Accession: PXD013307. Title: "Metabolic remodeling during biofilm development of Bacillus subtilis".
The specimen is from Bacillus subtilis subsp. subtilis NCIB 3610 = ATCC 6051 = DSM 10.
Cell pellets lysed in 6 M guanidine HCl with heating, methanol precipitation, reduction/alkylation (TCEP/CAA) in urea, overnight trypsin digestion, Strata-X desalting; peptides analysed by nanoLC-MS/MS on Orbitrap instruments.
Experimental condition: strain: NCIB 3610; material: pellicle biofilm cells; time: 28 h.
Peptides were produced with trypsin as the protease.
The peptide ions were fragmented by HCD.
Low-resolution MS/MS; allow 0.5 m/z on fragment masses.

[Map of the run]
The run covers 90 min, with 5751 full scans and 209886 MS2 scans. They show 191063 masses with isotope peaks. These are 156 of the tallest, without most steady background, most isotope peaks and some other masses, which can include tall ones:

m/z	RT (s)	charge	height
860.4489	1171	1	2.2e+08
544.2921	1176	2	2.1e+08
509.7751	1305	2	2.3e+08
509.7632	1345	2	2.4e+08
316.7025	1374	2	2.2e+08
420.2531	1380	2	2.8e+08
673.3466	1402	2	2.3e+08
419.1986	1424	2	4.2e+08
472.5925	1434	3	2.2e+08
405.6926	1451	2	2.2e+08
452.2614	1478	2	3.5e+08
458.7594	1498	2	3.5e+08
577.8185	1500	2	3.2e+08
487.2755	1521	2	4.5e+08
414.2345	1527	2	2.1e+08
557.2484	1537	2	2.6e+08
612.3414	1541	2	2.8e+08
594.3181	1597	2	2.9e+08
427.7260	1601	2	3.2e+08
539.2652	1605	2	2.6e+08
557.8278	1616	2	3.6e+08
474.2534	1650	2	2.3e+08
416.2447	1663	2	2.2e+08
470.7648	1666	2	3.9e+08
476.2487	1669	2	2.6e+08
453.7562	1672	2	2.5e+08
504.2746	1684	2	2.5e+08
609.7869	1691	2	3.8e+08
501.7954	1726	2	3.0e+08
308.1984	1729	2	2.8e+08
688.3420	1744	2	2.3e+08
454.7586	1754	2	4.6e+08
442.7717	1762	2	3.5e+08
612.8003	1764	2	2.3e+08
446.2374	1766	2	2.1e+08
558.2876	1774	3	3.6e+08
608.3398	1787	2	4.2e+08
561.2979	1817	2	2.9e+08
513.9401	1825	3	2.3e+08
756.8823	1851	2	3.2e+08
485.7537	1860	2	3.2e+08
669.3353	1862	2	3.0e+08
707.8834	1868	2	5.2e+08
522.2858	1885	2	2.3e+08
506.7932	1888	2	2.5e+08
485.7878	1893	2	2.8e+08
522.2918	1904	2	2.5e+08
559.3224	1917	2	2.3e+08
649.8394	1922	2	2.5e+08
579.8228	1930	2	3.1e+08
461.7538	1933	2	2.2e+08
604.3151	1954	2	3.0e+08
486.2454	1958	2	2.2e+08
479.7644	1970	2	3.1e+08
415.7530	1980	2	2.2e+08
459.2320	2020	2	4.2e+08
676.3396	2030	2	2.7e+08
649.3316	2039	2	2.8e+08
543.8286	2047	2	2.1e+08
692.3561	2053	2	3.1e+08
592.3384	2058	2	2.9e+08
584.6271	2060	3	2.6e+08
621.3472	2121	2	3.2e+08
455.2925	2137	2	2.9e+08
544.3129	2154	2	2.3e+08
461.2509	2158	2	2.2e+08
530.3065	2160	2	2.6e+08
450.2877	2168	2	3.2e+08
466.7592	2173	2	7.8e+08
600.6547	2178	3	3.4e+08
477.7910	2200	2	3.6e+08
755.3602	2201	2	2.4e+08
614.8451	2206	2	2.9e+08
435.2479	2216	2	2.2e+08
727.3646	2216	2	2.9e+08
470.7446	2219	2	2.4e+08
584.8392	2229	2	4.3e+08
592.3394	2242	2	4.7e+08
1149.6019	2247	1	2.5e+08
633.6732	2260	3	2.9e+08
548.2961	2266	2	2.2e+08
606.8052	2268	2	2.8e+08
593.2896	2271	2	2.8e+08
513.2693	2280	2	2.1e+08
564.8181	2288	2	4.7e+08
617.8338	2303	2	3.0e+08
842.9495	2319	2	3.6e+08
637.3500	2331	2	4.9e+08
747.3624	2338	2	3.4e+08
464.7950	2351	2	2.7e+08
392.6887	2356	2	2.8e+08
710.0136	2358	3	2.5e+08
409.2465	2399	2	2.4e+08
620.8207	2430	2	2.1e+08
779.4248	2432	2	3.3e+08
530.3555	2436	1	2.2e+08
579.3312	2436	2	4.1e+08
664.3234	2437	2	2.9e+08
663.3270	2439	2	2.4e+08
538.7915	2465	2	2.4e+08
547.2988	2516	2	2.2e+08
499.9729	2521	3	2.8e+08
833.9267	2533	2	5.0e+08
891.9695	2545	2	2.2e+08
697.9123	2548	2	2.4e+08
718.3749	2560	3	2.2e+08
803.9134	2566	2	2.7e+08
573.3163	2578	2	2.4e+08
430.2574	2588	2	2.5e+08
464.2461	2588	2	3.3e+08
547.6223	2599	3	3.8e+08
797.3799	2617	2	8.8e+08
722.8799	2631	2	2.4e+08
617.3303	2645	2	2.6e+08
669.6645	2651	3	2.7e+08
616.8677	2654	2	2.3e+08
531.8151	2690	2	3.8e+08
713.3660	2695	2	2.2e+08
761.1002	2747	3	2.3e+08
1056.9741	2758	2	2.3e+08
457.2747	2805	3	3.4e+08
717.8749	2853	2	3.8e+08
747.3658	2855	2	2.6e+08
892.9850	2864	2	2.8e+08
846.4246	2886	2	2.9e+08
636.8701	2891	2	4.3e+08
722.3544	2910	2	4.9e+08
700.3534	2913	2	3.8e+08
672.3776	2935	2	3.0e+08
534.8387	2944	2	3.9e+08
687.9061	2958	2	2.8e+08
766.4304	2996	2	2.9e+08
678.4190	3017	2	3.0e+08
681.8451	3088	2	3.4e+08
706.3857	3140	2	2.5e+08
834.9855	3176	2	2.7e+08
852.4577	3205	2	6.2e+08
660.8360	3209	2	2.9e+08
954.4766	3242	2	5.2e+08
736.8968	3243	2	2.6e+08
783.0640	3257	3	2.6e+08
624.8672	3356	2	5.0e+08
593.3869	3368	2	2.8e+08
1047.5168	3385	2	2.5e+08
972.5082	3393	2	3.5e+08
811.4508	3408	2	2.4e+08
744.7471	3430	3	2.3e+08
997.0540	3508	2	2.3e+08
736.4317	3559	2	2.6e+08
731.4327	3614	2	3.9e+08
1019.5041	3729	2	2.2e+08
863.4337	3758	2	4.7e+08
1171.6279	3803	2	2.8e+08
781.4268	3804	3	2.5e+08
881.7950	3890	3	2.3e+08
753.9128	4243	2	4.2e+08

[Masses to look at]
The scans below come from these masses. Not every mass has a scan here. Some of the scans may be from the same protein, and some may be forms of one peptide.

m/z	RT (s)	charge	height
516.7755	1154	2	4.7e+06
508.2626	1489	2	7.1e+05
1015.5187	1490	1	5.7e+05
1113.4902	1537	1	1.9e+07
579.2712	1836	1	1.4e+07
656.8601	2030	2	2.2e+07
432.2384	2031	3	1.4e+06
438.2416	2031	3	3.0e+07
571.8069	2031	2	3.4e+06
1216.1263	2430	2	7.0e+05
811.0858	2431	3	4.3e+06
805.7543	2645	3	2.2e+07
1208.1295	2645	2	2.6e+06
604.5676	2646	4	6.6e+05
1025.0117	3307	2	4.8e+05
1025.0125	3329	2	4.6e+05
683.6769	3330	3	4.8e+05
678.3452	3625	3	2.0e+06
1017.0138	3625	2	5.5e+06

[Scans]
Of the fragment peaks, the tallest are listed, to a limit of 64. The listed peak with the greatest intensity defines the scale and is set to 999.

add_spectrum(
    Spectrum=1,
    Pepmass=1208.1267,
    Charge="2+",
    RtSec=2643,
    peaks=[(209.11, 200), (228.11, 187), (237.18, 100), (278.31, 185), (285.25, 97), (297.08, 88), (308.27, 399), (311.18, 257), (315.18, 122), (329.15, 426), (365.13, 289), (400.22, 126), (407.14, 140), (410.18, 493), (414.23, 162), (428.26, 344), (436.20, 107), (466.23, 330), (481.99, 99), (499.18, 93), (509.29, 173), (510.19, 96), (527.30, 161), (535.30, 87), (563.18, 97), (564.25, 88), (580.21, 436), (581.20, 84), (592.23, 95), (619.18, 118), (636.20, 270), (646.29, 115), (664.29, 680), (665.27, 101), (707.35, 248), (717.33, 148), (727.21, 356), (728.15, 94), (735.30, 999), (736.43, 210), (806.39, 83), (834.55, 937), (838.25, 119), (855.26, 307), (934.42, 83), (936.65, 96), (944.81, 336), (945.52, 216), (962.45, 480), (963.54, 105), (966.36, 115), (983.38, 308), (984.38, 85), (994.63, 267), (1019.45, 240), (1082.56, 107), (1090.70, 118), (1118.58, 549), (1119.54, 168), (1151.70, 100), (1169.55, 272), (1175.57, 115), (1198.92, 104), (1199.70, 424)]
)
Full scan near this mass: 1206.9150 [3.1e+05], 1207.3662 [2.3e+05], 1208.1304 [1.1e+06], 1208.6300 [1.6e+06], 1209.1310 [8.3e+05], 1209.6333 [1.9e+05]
Peptide: LNTVVHAVQGVGASVQQFNTSMK, probability 99%
From: UPF0478 protein YtxG (ytxG, P40779)
Ion assignments:
b7+	735.30
b8+	834.55
b6+	664.29
b11+	1118.58
b4-H2O+	410.18
b9+	962.45
y5+	580.21
b3+	329.15
y6+	727.21
b4+	428.26
y18++	944.81
y4+	466.23
y8+	983.38
y7+	855.26
y3+	365.13
y10+	1169.55
y19++	994.63
b3-H2O+	311.18
a7+	707.35
b10+	1019.45
b9-NH3+	945.52
b7+ isotope	736.43
b2+	228.11
b5-H2O+	509.29
b11+ isotope	1119.54
b5+	527.30
b7-H2O+	717.33
a4+	400.22
b12+	1175.57
b6-H2O+	646.29
y8-NH3+	966.36
y9+	1082.56
b9+ isotope	963.54
p-H2O++	1198.92
b6+ isotope	665.27
y22++	1151.70
y5-NH3+	563.18
y6+ isotope	728.15
a5+	499.18
y8+ isotope	984.38
y5+ isotope	581.20
a8+	806.39
a9+	934.42

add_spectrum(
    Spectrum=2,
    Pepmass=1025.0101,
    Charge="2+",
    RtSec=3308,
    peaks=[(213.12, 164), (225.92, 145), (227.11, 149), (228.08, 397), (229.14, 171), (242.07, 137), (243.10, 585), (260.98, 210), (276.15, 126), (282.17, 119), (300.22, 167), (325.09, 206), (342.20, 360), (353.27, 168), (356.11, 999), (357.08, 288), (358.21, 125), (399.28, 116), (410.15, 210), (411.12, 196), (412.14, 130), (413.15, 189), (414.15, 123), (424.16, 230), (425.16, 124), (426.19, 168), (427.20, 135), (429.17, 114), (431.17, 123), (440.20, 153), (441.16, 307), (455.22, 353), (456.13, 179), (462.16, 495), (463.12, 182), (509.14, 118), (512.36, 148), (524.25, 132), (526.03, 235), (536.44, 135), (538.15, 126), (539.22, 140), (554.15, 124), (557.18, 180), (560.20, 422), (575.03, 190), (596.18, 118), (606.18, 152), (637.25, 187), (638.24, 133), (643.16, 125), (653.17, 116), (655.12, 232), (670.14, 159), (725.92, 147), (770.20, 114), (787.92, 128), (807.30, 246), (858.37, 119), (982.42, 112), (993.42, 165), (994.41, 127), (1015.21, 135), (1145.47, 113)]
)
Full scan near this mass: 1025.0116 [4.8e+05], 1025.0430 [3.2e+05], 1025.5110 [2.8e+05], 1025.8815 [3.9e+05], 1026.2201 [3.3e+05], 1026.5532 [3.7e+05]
Peptide: INQVVTWSQAAM[+15.9949]EIWEK, probability 99%
From: UPF0478 protein YtxG (ytxG, P40779)
Ion assignments:
b3+	356.11
y3+	462.16
b2+	228.08
b4+	455.22
b3+ isotope	357.08
b6-H2O+	637.25
y3+ isotope	463.12
y8+	993.42
y8+ isotope	994.41
y2+	276.15
b5+	554.15

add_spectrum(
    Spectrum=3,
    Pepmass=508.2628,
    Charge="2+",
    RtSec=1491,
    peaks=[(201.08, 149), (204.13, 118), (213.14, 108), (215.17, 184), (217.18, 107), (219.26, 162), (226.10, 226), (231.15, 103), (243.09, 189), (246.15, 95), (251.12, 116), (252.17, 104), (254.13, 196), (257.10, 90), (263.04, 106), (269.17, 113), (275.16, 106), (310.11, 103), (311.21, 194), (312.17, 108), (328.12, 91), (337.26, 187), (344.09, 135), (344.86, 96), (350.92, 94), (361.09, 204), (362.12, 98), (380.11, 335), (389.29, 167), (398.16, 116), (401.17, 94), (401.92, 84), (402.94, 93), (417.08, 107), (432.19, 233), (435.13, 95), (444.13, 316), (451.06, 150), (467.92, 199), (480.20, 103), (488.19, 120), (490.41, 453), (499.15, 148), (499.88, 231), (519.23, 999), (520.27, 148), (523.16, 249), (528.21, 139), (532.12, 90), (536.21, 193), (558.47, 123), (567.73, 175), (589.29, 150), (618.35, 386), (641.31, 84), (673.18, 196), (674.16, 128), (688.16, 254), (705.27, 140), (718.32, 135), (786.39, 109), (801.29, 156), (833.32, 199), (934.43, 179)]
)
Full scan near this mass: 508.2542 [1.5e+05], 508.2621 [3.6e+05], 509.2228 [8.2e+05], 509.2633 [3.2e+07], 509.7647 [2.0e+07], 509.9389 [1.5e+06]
Peptide: [-17.0265]-QAAGSVSASVR, probability 99%
From: UPF0478 protein YtxG (ytxG, P40779)
Ion assignments:
y5+	519.23
y6+	618.35
b5-H2O+	380.11
y4+	432.19
a3+	226.10
y3+	361.09
y9+	833.32
b3+	254.13
b4+	311.21
p-H2O++	499.15
y5+ isotope	520.27
y7+	705.27
b5+	398.16
b6-NH3+	480.20
y2-NH3+	257.10

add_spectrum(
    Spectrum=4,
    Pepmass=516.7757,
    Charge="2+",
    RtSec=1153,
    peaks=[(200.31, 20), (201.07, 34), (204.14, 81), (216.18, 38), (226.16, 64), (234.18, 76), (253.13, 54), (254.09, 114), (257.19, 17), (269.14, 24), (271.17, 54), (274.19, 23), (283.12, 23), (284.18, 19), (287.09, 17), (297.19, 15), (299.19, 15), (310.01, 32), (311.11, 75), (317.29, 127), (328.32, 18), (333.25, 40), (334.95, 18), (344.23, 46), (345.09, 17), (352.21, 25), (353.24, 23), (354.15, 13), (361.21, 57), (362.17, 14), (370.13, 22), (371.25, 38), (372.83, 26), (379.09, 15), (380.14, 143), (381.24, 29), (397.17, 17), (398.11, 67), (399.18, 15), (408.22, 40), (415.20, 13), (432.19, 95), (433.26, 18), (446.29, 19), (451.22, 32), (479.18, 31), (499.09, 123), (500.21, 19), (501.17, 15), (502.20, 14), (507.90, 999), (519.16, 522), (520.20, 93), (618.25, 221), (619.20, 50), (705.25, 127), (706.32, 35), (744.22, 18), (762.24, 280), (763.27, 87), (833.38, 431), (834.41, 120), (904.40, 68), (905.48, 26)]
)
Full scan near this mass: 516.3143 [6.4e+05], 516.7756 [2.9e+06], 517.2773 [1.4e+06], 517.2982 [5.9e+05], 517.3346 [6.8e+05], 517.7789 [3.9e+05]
Compared with scan 3, this peptide measures about 17.03 Da heavier. The peaks in common include scan 3's y3+, y4+, y5+, y6+, y7+ and y9+. Moved by the same mass: that scan's b3+ to 271.17.
Peptide: QAAGSVSASVR, probability 99%
From: UPF0478 protein YtxG (ytxG, P40779)
Ion assignments:
p-H2O++	507.90
y5+	519.16
y9+	833.38
y8+	762.24
y6+	618.25
y7+	705.25
y9+ isotope	834.41
b3-NH3+	254.09
y4+	432.19
y5+ isotope	520.20
y8+ isotope	763.27
b4-NH3+	311.11
y10+	904.40
b5-NH3+	398.11
y3+	361.21
b3-H2O+	253.13
b3+	271.17
y6+ isotope	619.20
y7+ isotope	706.32
b4-H2O+	310.01
y10+ isotope	905.48
y2+	274.19
y4+ isotope	433.26
b5-NH3+ isotope	399.18
y3+ isotope	362.17

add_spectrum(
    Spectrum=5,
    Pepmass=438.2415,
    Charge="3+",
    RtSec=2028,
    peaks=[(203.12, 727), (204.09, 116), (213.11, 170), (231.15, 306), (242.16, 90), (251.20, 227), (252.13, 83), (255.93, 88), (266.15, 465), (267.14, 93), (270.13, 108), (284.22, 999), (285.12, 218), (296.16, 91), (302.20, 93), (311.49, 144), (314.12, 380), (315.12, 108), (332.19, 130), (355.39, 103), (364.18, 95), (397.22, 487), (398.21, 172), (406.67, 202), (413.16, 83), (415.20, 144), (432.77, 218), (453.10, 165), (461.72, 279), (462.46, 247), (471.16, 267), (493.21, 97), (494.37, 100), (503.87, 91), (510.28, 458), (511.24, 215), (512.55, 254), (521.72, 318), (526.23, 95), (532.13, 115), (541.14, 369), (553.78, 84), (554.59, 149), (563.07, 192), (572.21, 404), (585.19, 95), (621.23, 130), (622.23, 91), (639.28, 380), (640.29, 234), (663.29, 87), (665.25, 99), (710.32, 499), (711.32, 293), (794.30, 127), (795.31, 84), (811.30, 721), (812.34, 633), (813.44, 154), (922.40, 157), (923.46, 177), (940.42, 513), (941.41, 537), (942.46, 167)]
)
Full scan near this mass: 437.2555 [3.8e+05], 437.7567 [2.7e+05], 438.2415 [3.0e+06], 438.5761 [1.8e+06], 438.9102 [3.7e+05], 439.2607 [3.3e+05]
Peptide: GITTETAELLHK, probability 99%
From: UPF0478 protein YtxG (ytxG, P40779)
Ion assignments:
y2+	284.22
y7+	811.30
y8+	940.42
y6+	710.32
y3+	397.22
y2-H2O+	266.15
y4+	510.28
y10++	572.21
y8+++	314.12
y5+	639.28
y9++	521.72
y6+ isotope	711.32
y8++	471.16
y7++	406.67
y3+ isotope	398.21
y4-NH3+	493.21
b6-H2O+	585.19
b6++	302.20

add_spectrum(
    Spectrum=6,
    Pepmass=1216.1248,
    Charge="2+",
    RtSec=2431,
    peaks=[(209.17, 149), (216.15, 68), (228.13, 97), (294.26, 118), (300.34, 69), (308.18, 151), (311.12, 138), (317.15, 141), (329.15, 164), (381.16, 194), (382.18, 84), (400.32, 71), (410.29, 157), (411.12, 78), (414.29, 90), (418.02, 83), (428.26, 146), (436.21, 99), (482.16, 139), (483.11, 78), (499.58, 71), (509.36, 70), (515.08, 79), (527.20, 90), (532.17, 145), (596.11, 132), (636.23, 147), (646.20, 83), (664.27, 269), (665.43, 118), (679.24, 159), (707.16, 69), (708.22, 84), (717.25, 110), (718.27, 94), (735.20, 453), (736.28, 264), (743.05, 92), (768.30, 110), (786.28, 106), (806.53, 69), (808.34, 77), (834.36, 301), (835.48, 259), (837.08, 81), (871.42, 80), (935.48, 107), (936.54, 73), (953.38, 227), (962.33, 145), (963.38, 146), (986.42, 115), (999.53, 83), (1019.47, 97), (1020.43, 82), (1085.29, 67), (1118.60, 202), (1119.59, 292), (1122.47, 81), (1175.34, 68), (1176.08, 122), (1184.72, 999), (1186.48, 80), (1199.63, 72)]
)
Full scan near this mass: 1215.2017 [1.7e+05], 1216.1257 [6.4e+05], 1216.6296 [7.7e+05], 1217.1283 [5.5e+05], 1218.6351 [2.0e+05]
Relative to scan 1, this peptide measures about 16.00 Da heavier. Shared peaks include scan 1's b3+, b4+, b5+, b6+, b8+, b9+, b10+ and b11+. Moved by the same mass: scan 1's y3+ to 381.16, y4+ to 482.16, y5+ to 596.11, y6+ to 743.05, y7+ to 871.42.
Peptide: LNTVVHAVQGVGASVQQFNTSM[+15.9949]K, probability 99%
From: UPF0478 protein YtxG (ytxG, P40779)
Ion assignments:
b7+ or y14++	735.20
b8+	834.36
b6+	664.27
b11+	1118.60
y3+	381.16
b3+	329.15
b4-H2O+	410.29
a6+	636.23
b4+	428.26
b9+	962.33
y4+	482.16
b3-H2O+	311.12
y5+	596.11
b6+ isotope	665.43
y2+	294.26
b7-H2O+	717.25
b2+	228.13
b10+	1019.47
y6+	743.05
b5+	527.20
b6-H2O+	646.20
y8+	999.53
y7+	871.42
a4+	400.32
b5-H2O+	509.36
a8+	806.53

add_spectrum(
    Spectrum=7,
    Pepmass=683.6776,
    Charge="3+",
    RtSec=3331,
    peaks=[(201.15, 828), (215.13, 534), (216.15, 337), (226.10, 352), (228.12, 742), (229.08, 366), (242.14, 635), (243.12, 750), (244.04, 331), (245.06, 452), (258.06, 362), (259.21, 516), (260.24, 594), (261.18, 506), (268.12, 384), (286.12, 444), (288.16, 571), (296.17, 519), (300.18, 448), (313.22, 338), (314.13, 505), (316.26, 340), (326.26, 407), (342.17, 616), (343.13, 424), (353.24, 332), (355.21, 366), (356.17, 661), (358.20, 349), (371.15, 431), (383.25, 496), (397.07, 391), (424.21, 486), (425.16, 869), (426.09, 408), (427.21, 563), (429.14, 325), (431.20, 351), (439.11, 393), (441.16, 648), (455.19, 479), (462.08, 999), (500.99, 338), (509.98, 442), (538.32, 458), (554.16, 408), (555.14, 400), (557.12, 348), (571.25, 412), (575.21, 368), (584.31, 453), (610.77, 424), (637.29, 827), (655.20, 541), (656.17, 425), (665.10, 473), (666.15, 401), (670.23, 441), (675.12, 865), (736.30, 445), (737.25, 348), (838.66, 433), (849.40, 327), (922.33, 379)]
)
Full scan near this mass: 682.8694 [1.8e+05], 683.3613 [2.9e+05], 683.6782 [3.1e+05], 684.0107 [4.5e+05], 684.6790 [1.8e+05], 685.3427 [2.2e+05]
The same neutral mass as scan 2, at another charge and at about the same time. Shared peaks include scan 2's b2+, b3+, b4+ and y3+.
Peptide: INQVVTWSQAAM[+15.9949]EIWEK, probability 99%
From: UPF0478 protein YtxG (ytxG, P40779)
Ion assignments:
y3+	462.08
b2+	228.12
b3+	356.17
b4+	455.19
y7+	922.33
y4+	575.21

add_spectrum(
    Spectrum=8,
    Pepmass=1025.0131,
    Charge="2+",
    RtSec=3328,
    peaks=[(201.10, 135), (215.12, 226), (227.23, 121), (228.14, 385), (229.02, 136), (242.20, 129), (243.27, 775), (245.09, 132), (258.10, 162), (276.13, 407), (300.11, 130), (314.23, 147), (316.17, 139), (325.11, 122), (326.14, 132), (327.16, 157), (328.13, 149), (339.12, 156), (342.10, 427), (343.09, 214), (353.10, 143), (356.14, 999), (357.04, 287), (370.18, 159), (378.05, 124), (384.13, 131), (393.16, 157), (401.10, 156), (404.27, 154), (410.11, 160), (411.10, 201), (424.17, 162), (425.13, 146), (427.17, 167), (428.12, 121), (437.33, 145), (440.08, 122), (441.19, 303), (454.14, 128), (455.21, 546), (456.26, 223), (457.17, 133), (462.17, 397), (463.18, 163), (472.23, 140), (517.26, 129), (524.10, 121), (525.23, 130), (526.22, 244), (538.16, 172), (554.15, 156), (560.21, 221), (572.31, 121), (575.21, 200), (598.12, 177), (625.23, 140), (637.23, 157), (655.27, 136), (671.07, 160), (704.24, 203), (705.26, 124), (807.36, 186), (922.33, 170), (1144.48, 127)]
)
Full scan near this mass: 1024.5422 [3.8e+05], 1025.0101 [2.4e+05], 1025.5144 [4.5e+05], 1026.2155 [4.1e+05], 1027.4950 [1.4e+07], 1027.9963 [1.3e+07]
The same neutral mass as scan 7, in a different charge state and at about the same time. Shared peaks include that scan's b2+, b3+, b4+, y3+, y4+ and y7+.
Peptide: INQVVTWSQAAM[+15.9949]EIWEK, probability 99%
From: UPF0478 protein YtxG (ytxG, P40779)
Ion assignments:
b3+	356.14
b4+	455.21
y2+	276.13
y3+	462.17
b2+	228.14
b3+ isotope	357.04
a5+	526.22
b4+ isotope	456.26
y5+	704.24
y4+	575.21
y7+	922.33
a4+	427.17
y3+ isotope	463.18
y2-H2O+	258.10
b6-H2O+	637.23
b5+	554.15
b3-NH3+	339.12
b6+	655.27

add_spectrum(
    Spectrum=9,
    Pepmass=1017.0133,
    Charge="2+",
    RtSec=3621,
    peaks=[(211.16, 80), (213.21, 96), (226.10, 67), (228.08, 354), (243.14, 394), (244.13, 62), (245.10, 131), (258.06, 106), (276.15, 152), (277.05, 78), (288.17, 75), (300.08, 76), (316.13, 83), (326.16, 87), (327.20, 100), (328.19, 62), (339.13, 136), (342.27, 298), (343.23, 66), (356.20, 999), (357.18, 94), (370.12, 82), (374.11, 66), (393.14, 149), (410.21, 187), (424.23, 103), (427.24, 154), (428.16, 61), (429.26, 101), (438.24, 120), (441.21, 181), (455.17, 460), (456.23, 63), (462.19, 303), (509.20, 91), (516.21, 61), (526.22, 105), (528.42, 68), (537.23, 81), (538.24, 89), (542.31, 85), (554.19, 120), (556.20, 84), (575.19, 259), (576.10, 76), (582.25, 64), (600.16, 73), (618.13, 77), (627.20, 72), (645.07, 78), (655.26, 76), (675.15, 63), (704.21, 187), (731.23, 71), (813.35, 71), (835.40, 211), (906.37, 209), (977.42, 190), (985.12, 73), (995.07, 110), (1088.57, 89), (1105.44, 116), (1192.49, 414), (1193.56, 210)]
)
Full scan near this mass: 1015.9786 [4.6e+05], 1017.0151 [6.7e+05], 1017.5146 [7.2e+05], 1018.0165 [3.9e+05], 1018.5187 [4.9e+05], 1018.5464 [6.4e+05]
Relative to scan 2, this peptide measures about 15.99 Da lighter. Recurring here: scan 2's b2+, b3+, b4+, b5+, y2+ and y3+. Shifted by that mass: scan 2's y8+ to 977.42.
Peptide: INQVVTWSQAAMEIWEK, probability 99%
From: UPF0478 protein YtxG (ytxG, P40779)
Ion assignments:
b3+	356.20
b4+	455.17
y10+	1192.49
b2+	228.08
y3+	462.19
y4+	575.19
y6+	835.40
y10+ isotope	1193.56
y7+	906.37
y8+	977.42
y5+	704.21
a4+	427.24
y2+	276.15
b3-NH3+	339.13
b4-NH3+	438.24
b5+	554.19
y9+	1105.44
y2-H2O+	258.06
a5+	526.22
b3+ isotope	357.18
b5-NH3+	537.23
b2-NH3+	211.16
b6+	655.26
y4+ isotope	576.10
a6+	627.20
a7+	813.35
y12-H2O++	731.23
b4+ isotope	456.23

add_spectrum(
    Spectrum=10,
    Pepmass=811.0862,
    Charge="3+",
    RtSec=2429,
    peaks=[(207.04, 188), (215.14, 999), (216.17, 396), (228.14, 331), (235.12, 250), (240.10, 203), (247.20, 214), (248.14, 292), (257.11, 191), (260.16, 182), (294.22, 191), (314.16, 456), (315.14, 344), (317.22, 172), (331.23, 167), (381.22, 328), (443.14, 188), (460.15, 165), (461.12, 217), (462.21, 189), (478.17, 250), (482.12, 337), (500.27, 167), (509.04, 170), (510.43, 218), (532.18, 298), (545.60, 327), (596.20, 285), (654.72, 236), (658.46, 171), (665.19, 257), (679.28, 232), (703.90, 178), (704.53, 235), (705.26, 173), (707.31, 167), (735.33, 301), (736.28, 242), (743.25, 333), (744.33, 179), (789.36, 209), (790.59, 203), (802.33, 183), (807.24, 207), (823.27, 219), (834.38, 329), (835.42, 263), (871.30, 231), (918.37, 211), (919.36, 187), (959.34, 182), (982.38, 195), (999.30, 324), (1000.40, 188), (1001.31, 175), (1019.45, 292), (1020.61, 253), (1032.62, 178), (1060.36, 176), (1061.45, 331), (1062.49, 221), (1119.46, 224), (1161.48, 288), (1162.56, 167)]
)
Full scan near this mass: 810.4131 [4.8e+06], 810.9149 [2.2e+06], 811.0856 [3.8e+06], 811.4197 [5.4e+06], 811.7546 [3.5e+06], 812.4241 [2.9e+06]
The same neutral mass as scan 6, in a different charge state and at about the same time. Shared peaks include scan 6's b8+, b10+, y3+, y4+, y5+, y6+, y7+ and y8+.
Peptide: LNTVVHAVQGVGASVQQFNTSM[+15.9949]K, probability 99%
From: UPF0478 protein YtxG (ytxG, P40779)
Ion assignments:
y4+	482.12
y6+	743.25
b2+	228.14
b8+	834.38
y3+	381.22
y8+	999.30
b7+ or y14++	735.33
b10+	1019.45
y5+	596.20
y7+	871.30
b10++	510.43
b18++	918.37
y8-NH3+	982.38
y8+ isotope	1000.40
y6+ isotope	744.33
b14-H2O++	658.46
a7+ or y13++	707.31
y8++	500.27

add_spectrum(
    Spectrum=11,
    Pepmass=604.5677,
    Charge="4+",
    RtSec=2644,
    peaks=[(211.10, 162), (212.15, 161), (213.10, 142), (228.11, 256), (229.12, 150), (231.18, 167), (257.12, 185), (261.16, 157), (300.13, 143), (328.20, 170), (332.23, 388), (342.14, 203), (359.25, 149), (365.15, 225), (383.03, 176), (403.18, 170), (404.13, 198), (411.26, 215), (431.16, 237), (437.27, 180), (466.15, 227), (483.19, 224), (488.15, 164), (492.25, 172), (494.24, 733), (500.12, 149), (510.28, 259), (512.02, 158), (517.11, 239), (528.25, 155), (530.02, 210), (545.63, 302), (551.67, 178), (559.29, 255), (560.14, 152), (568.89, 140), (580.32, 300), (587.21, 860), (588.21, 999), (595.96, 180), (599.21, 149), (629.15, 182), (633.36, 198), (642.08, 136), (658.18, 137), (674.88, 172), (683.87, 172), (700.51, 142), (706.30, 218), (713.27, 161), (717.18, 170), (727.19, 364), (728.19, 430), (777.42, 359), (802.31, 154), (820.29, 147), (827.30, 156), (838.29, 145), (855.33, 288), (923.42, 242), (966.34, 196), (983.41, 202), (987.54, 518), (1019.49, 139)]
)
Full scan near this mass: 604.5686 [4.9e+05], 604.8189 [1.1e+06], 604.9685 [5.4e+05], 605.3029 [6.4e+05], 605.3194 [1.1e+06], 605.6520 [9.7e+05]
The same neutral mass as scan 1, in a different charge state and at about the same time. Shared peaks include that scan's b2+, b10+, y3+, y4+, y5+, y7+ and y8+.
Peptide: LNTVVHAVQGVGASVQQFNTSMK, probability 99%
From: UPF0478 protein YtxG (ytxG, P40779)
Ion assignments:
b12++	588.21
y6+ or y14++	727.19
y5+	580.32
y7+	855.33
b5-NH3+ or b10++	510.28
b2+	228.11
y4+	466.15
y3+	365.15
y8+	983.41
y8++	492.25
b2-NH3+	211.10
y7-NH3+	838.29
b10+	1019.49

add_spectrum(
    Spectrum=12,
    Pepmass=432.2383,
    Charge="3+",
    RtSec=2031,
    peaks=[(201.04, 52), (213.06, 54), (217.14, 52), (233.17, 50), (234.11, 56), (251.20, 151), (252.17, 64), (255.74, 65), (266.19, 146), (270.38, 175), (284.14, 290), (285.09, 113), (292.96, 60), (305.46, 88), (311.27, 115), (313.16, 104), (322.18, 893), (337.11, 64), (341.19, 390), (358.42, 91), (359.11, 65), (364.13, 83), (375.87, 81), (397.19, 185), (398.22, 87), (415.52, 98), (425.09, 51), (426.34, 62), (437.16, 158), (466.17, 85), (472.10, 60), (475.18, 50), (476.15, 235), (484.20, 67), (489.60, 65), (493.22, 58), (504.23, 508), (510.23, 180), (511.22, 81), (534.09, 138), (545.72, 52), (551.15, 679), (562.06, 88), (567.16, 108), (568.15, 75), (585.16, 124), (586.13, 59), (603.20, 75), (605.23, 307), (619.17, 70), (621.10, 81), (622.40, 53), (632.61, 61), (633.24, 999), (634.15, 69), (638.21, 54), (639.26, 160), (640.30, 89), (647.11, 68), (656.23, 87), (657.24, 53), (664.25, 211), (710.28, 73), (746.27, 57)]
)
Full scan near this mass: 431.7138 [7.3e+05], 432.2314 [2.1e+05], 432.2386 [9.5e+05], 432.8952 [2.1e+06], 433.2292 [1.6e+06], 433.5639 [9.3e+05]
Peptide: GIT[-18.0106]TETAELLHK, probability 40%; GITT[-18.0106]ETAELLHK, probability 40%
From: UPF0478 protein YtxG (ytxG, P40779), if the peptide is right
Ion assignments, taking the likeliest candidate:
y2+	284.14
y3+	397.19
y4+	510.23
y5+	639.26
b6+	585.16
b6-H2O+	567.16
b7+	656.23
b5-H2O+	466.17
y4+ isotope	511.22
y6+	710.28
b5+	484.20
b4-H2O+	337.11
b6+ isotope	586.13
y4-NH3+	493.22
b7-H2O+	638.21

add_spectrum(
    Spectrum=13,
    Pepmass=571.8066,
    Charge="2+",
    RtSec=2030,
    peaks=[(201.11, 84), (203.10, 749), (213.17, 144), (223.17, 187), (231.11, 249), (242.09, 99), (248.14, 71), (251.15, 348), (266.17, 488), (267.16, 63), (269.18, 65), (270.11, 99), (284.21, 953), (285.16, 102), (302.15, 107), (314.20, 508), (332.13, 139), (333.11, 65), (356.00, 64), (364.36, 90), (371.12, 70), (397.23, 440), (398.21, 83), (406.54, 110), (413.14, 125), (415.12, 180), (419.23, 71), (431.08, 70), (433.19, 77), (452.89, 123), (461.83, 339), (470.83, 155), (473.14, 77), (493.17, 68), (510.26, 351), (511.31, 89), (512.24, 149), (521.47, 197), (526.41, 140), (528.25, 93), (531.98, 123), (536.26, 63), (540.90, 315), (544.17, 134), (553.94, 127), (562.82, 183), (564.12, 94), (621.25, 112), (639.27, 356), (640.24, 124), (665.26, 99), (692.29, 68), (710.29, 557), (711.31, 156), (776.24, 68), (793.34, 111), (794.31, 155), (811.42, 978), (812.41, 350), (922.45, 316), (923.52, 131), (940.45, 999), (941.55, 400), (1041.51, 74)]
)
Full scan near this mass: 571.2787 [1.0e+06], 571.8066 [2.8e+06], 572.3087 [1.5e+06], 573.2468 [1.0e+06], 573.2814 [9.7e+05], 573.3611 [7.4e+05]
Compared with scan 5, the neutral mass is about 170.10 Da lighter. The two peak together, so the shorter may have broken off the longer in the ion source. Recurring here: that scan's y3+, y4+, y5+, y6+, y7+, y8+, y8++ and y9++.
Peptide: TTETAELLHK, probability 99%
From: UPF0478 protein YtxG (ytxG, P40779)
Ion assignments:
y8+	940.45
y7+	811.42
y2+	284.21
b2+	203.10
y6+	710.29
y2-H2O+	266.17
y3+	397.23
y8+ isotope	941.55
y5+	639.27
y4+	510.26
y7+ isotope	812.41
y9++	521.47
p-H2O++	562.82
b4-H2O+	415.12
y6+ isotope	711.31
y8++	470.83
b3+	332.13
y5+ isotope	640.24
y4+ isotope	511.31
y3+ isotope	398.21
b4+	433.19
y9+	1041.51
y4-NH3+	493.17
y6-H2O+	692.29

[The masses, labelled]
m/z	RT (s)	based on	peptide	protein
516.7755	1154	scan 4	QAAGSVSASVR	ytxG
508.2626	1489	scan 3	[-17.0265]-QAAGSVSASVR	ytxG
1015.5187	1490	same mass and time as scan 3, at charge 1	[-17.0265]-QAAGSVSASVR	ytxG
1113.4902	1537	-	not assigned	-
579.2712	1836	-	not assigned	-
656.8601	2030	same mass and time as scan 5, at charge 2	GITTETAELLHK	ytxG
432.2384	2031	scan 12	GIT[-18.0106]TETAELLHK (only a guess)	ytxG, if the peptide is right
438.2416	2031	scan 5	GITTETAELLHK	ytxG
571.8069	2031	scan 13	TTETAELLHK	ytxG
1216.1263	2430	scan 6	LNTVVHAVQGVGASVQQFNTSM[+15.9949]K	ytxG
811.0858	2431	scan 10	LNTVVHAVQGVGASVQQFNTSM[+15.9949]K	ytxG
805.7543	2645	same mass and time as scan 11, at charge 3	LNTVVHAVQGVGASVQQFNTSMK	ytxG
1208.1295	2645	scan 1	LNTVVHAVQGVGASVQQFNTSMK	ytxG
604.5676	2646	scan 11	LNTVVHAVQGVGASVQQFNTSMK	ytxG
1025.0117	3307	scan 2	INQVVTWSQAAM[+15.9949]EIWEK	ytxG
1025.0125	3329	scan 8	INQVVTWSQAAM[+15.9949]EIWEK	ytxG
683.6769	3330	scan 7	INQVVTWSQAAM[+15.9949]EIWEK	ytxG
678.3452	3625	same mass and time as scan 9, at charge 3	INQVVTWSQAAMEIWEK	ytxG
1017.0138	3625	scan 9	INQVVTWSQAAMEIWEK	ytxG

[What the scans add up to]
- Scans 1, 2, 3, 4, 5, 6, 7, 8, 9, 10, 11 and 13: 5 peptides of UPF0478 protein YtxG (ytxG, P40779). These scans cover residues 50-61, 76-109 and 115-131 of its 140 residues. Scan 12 may belong here too.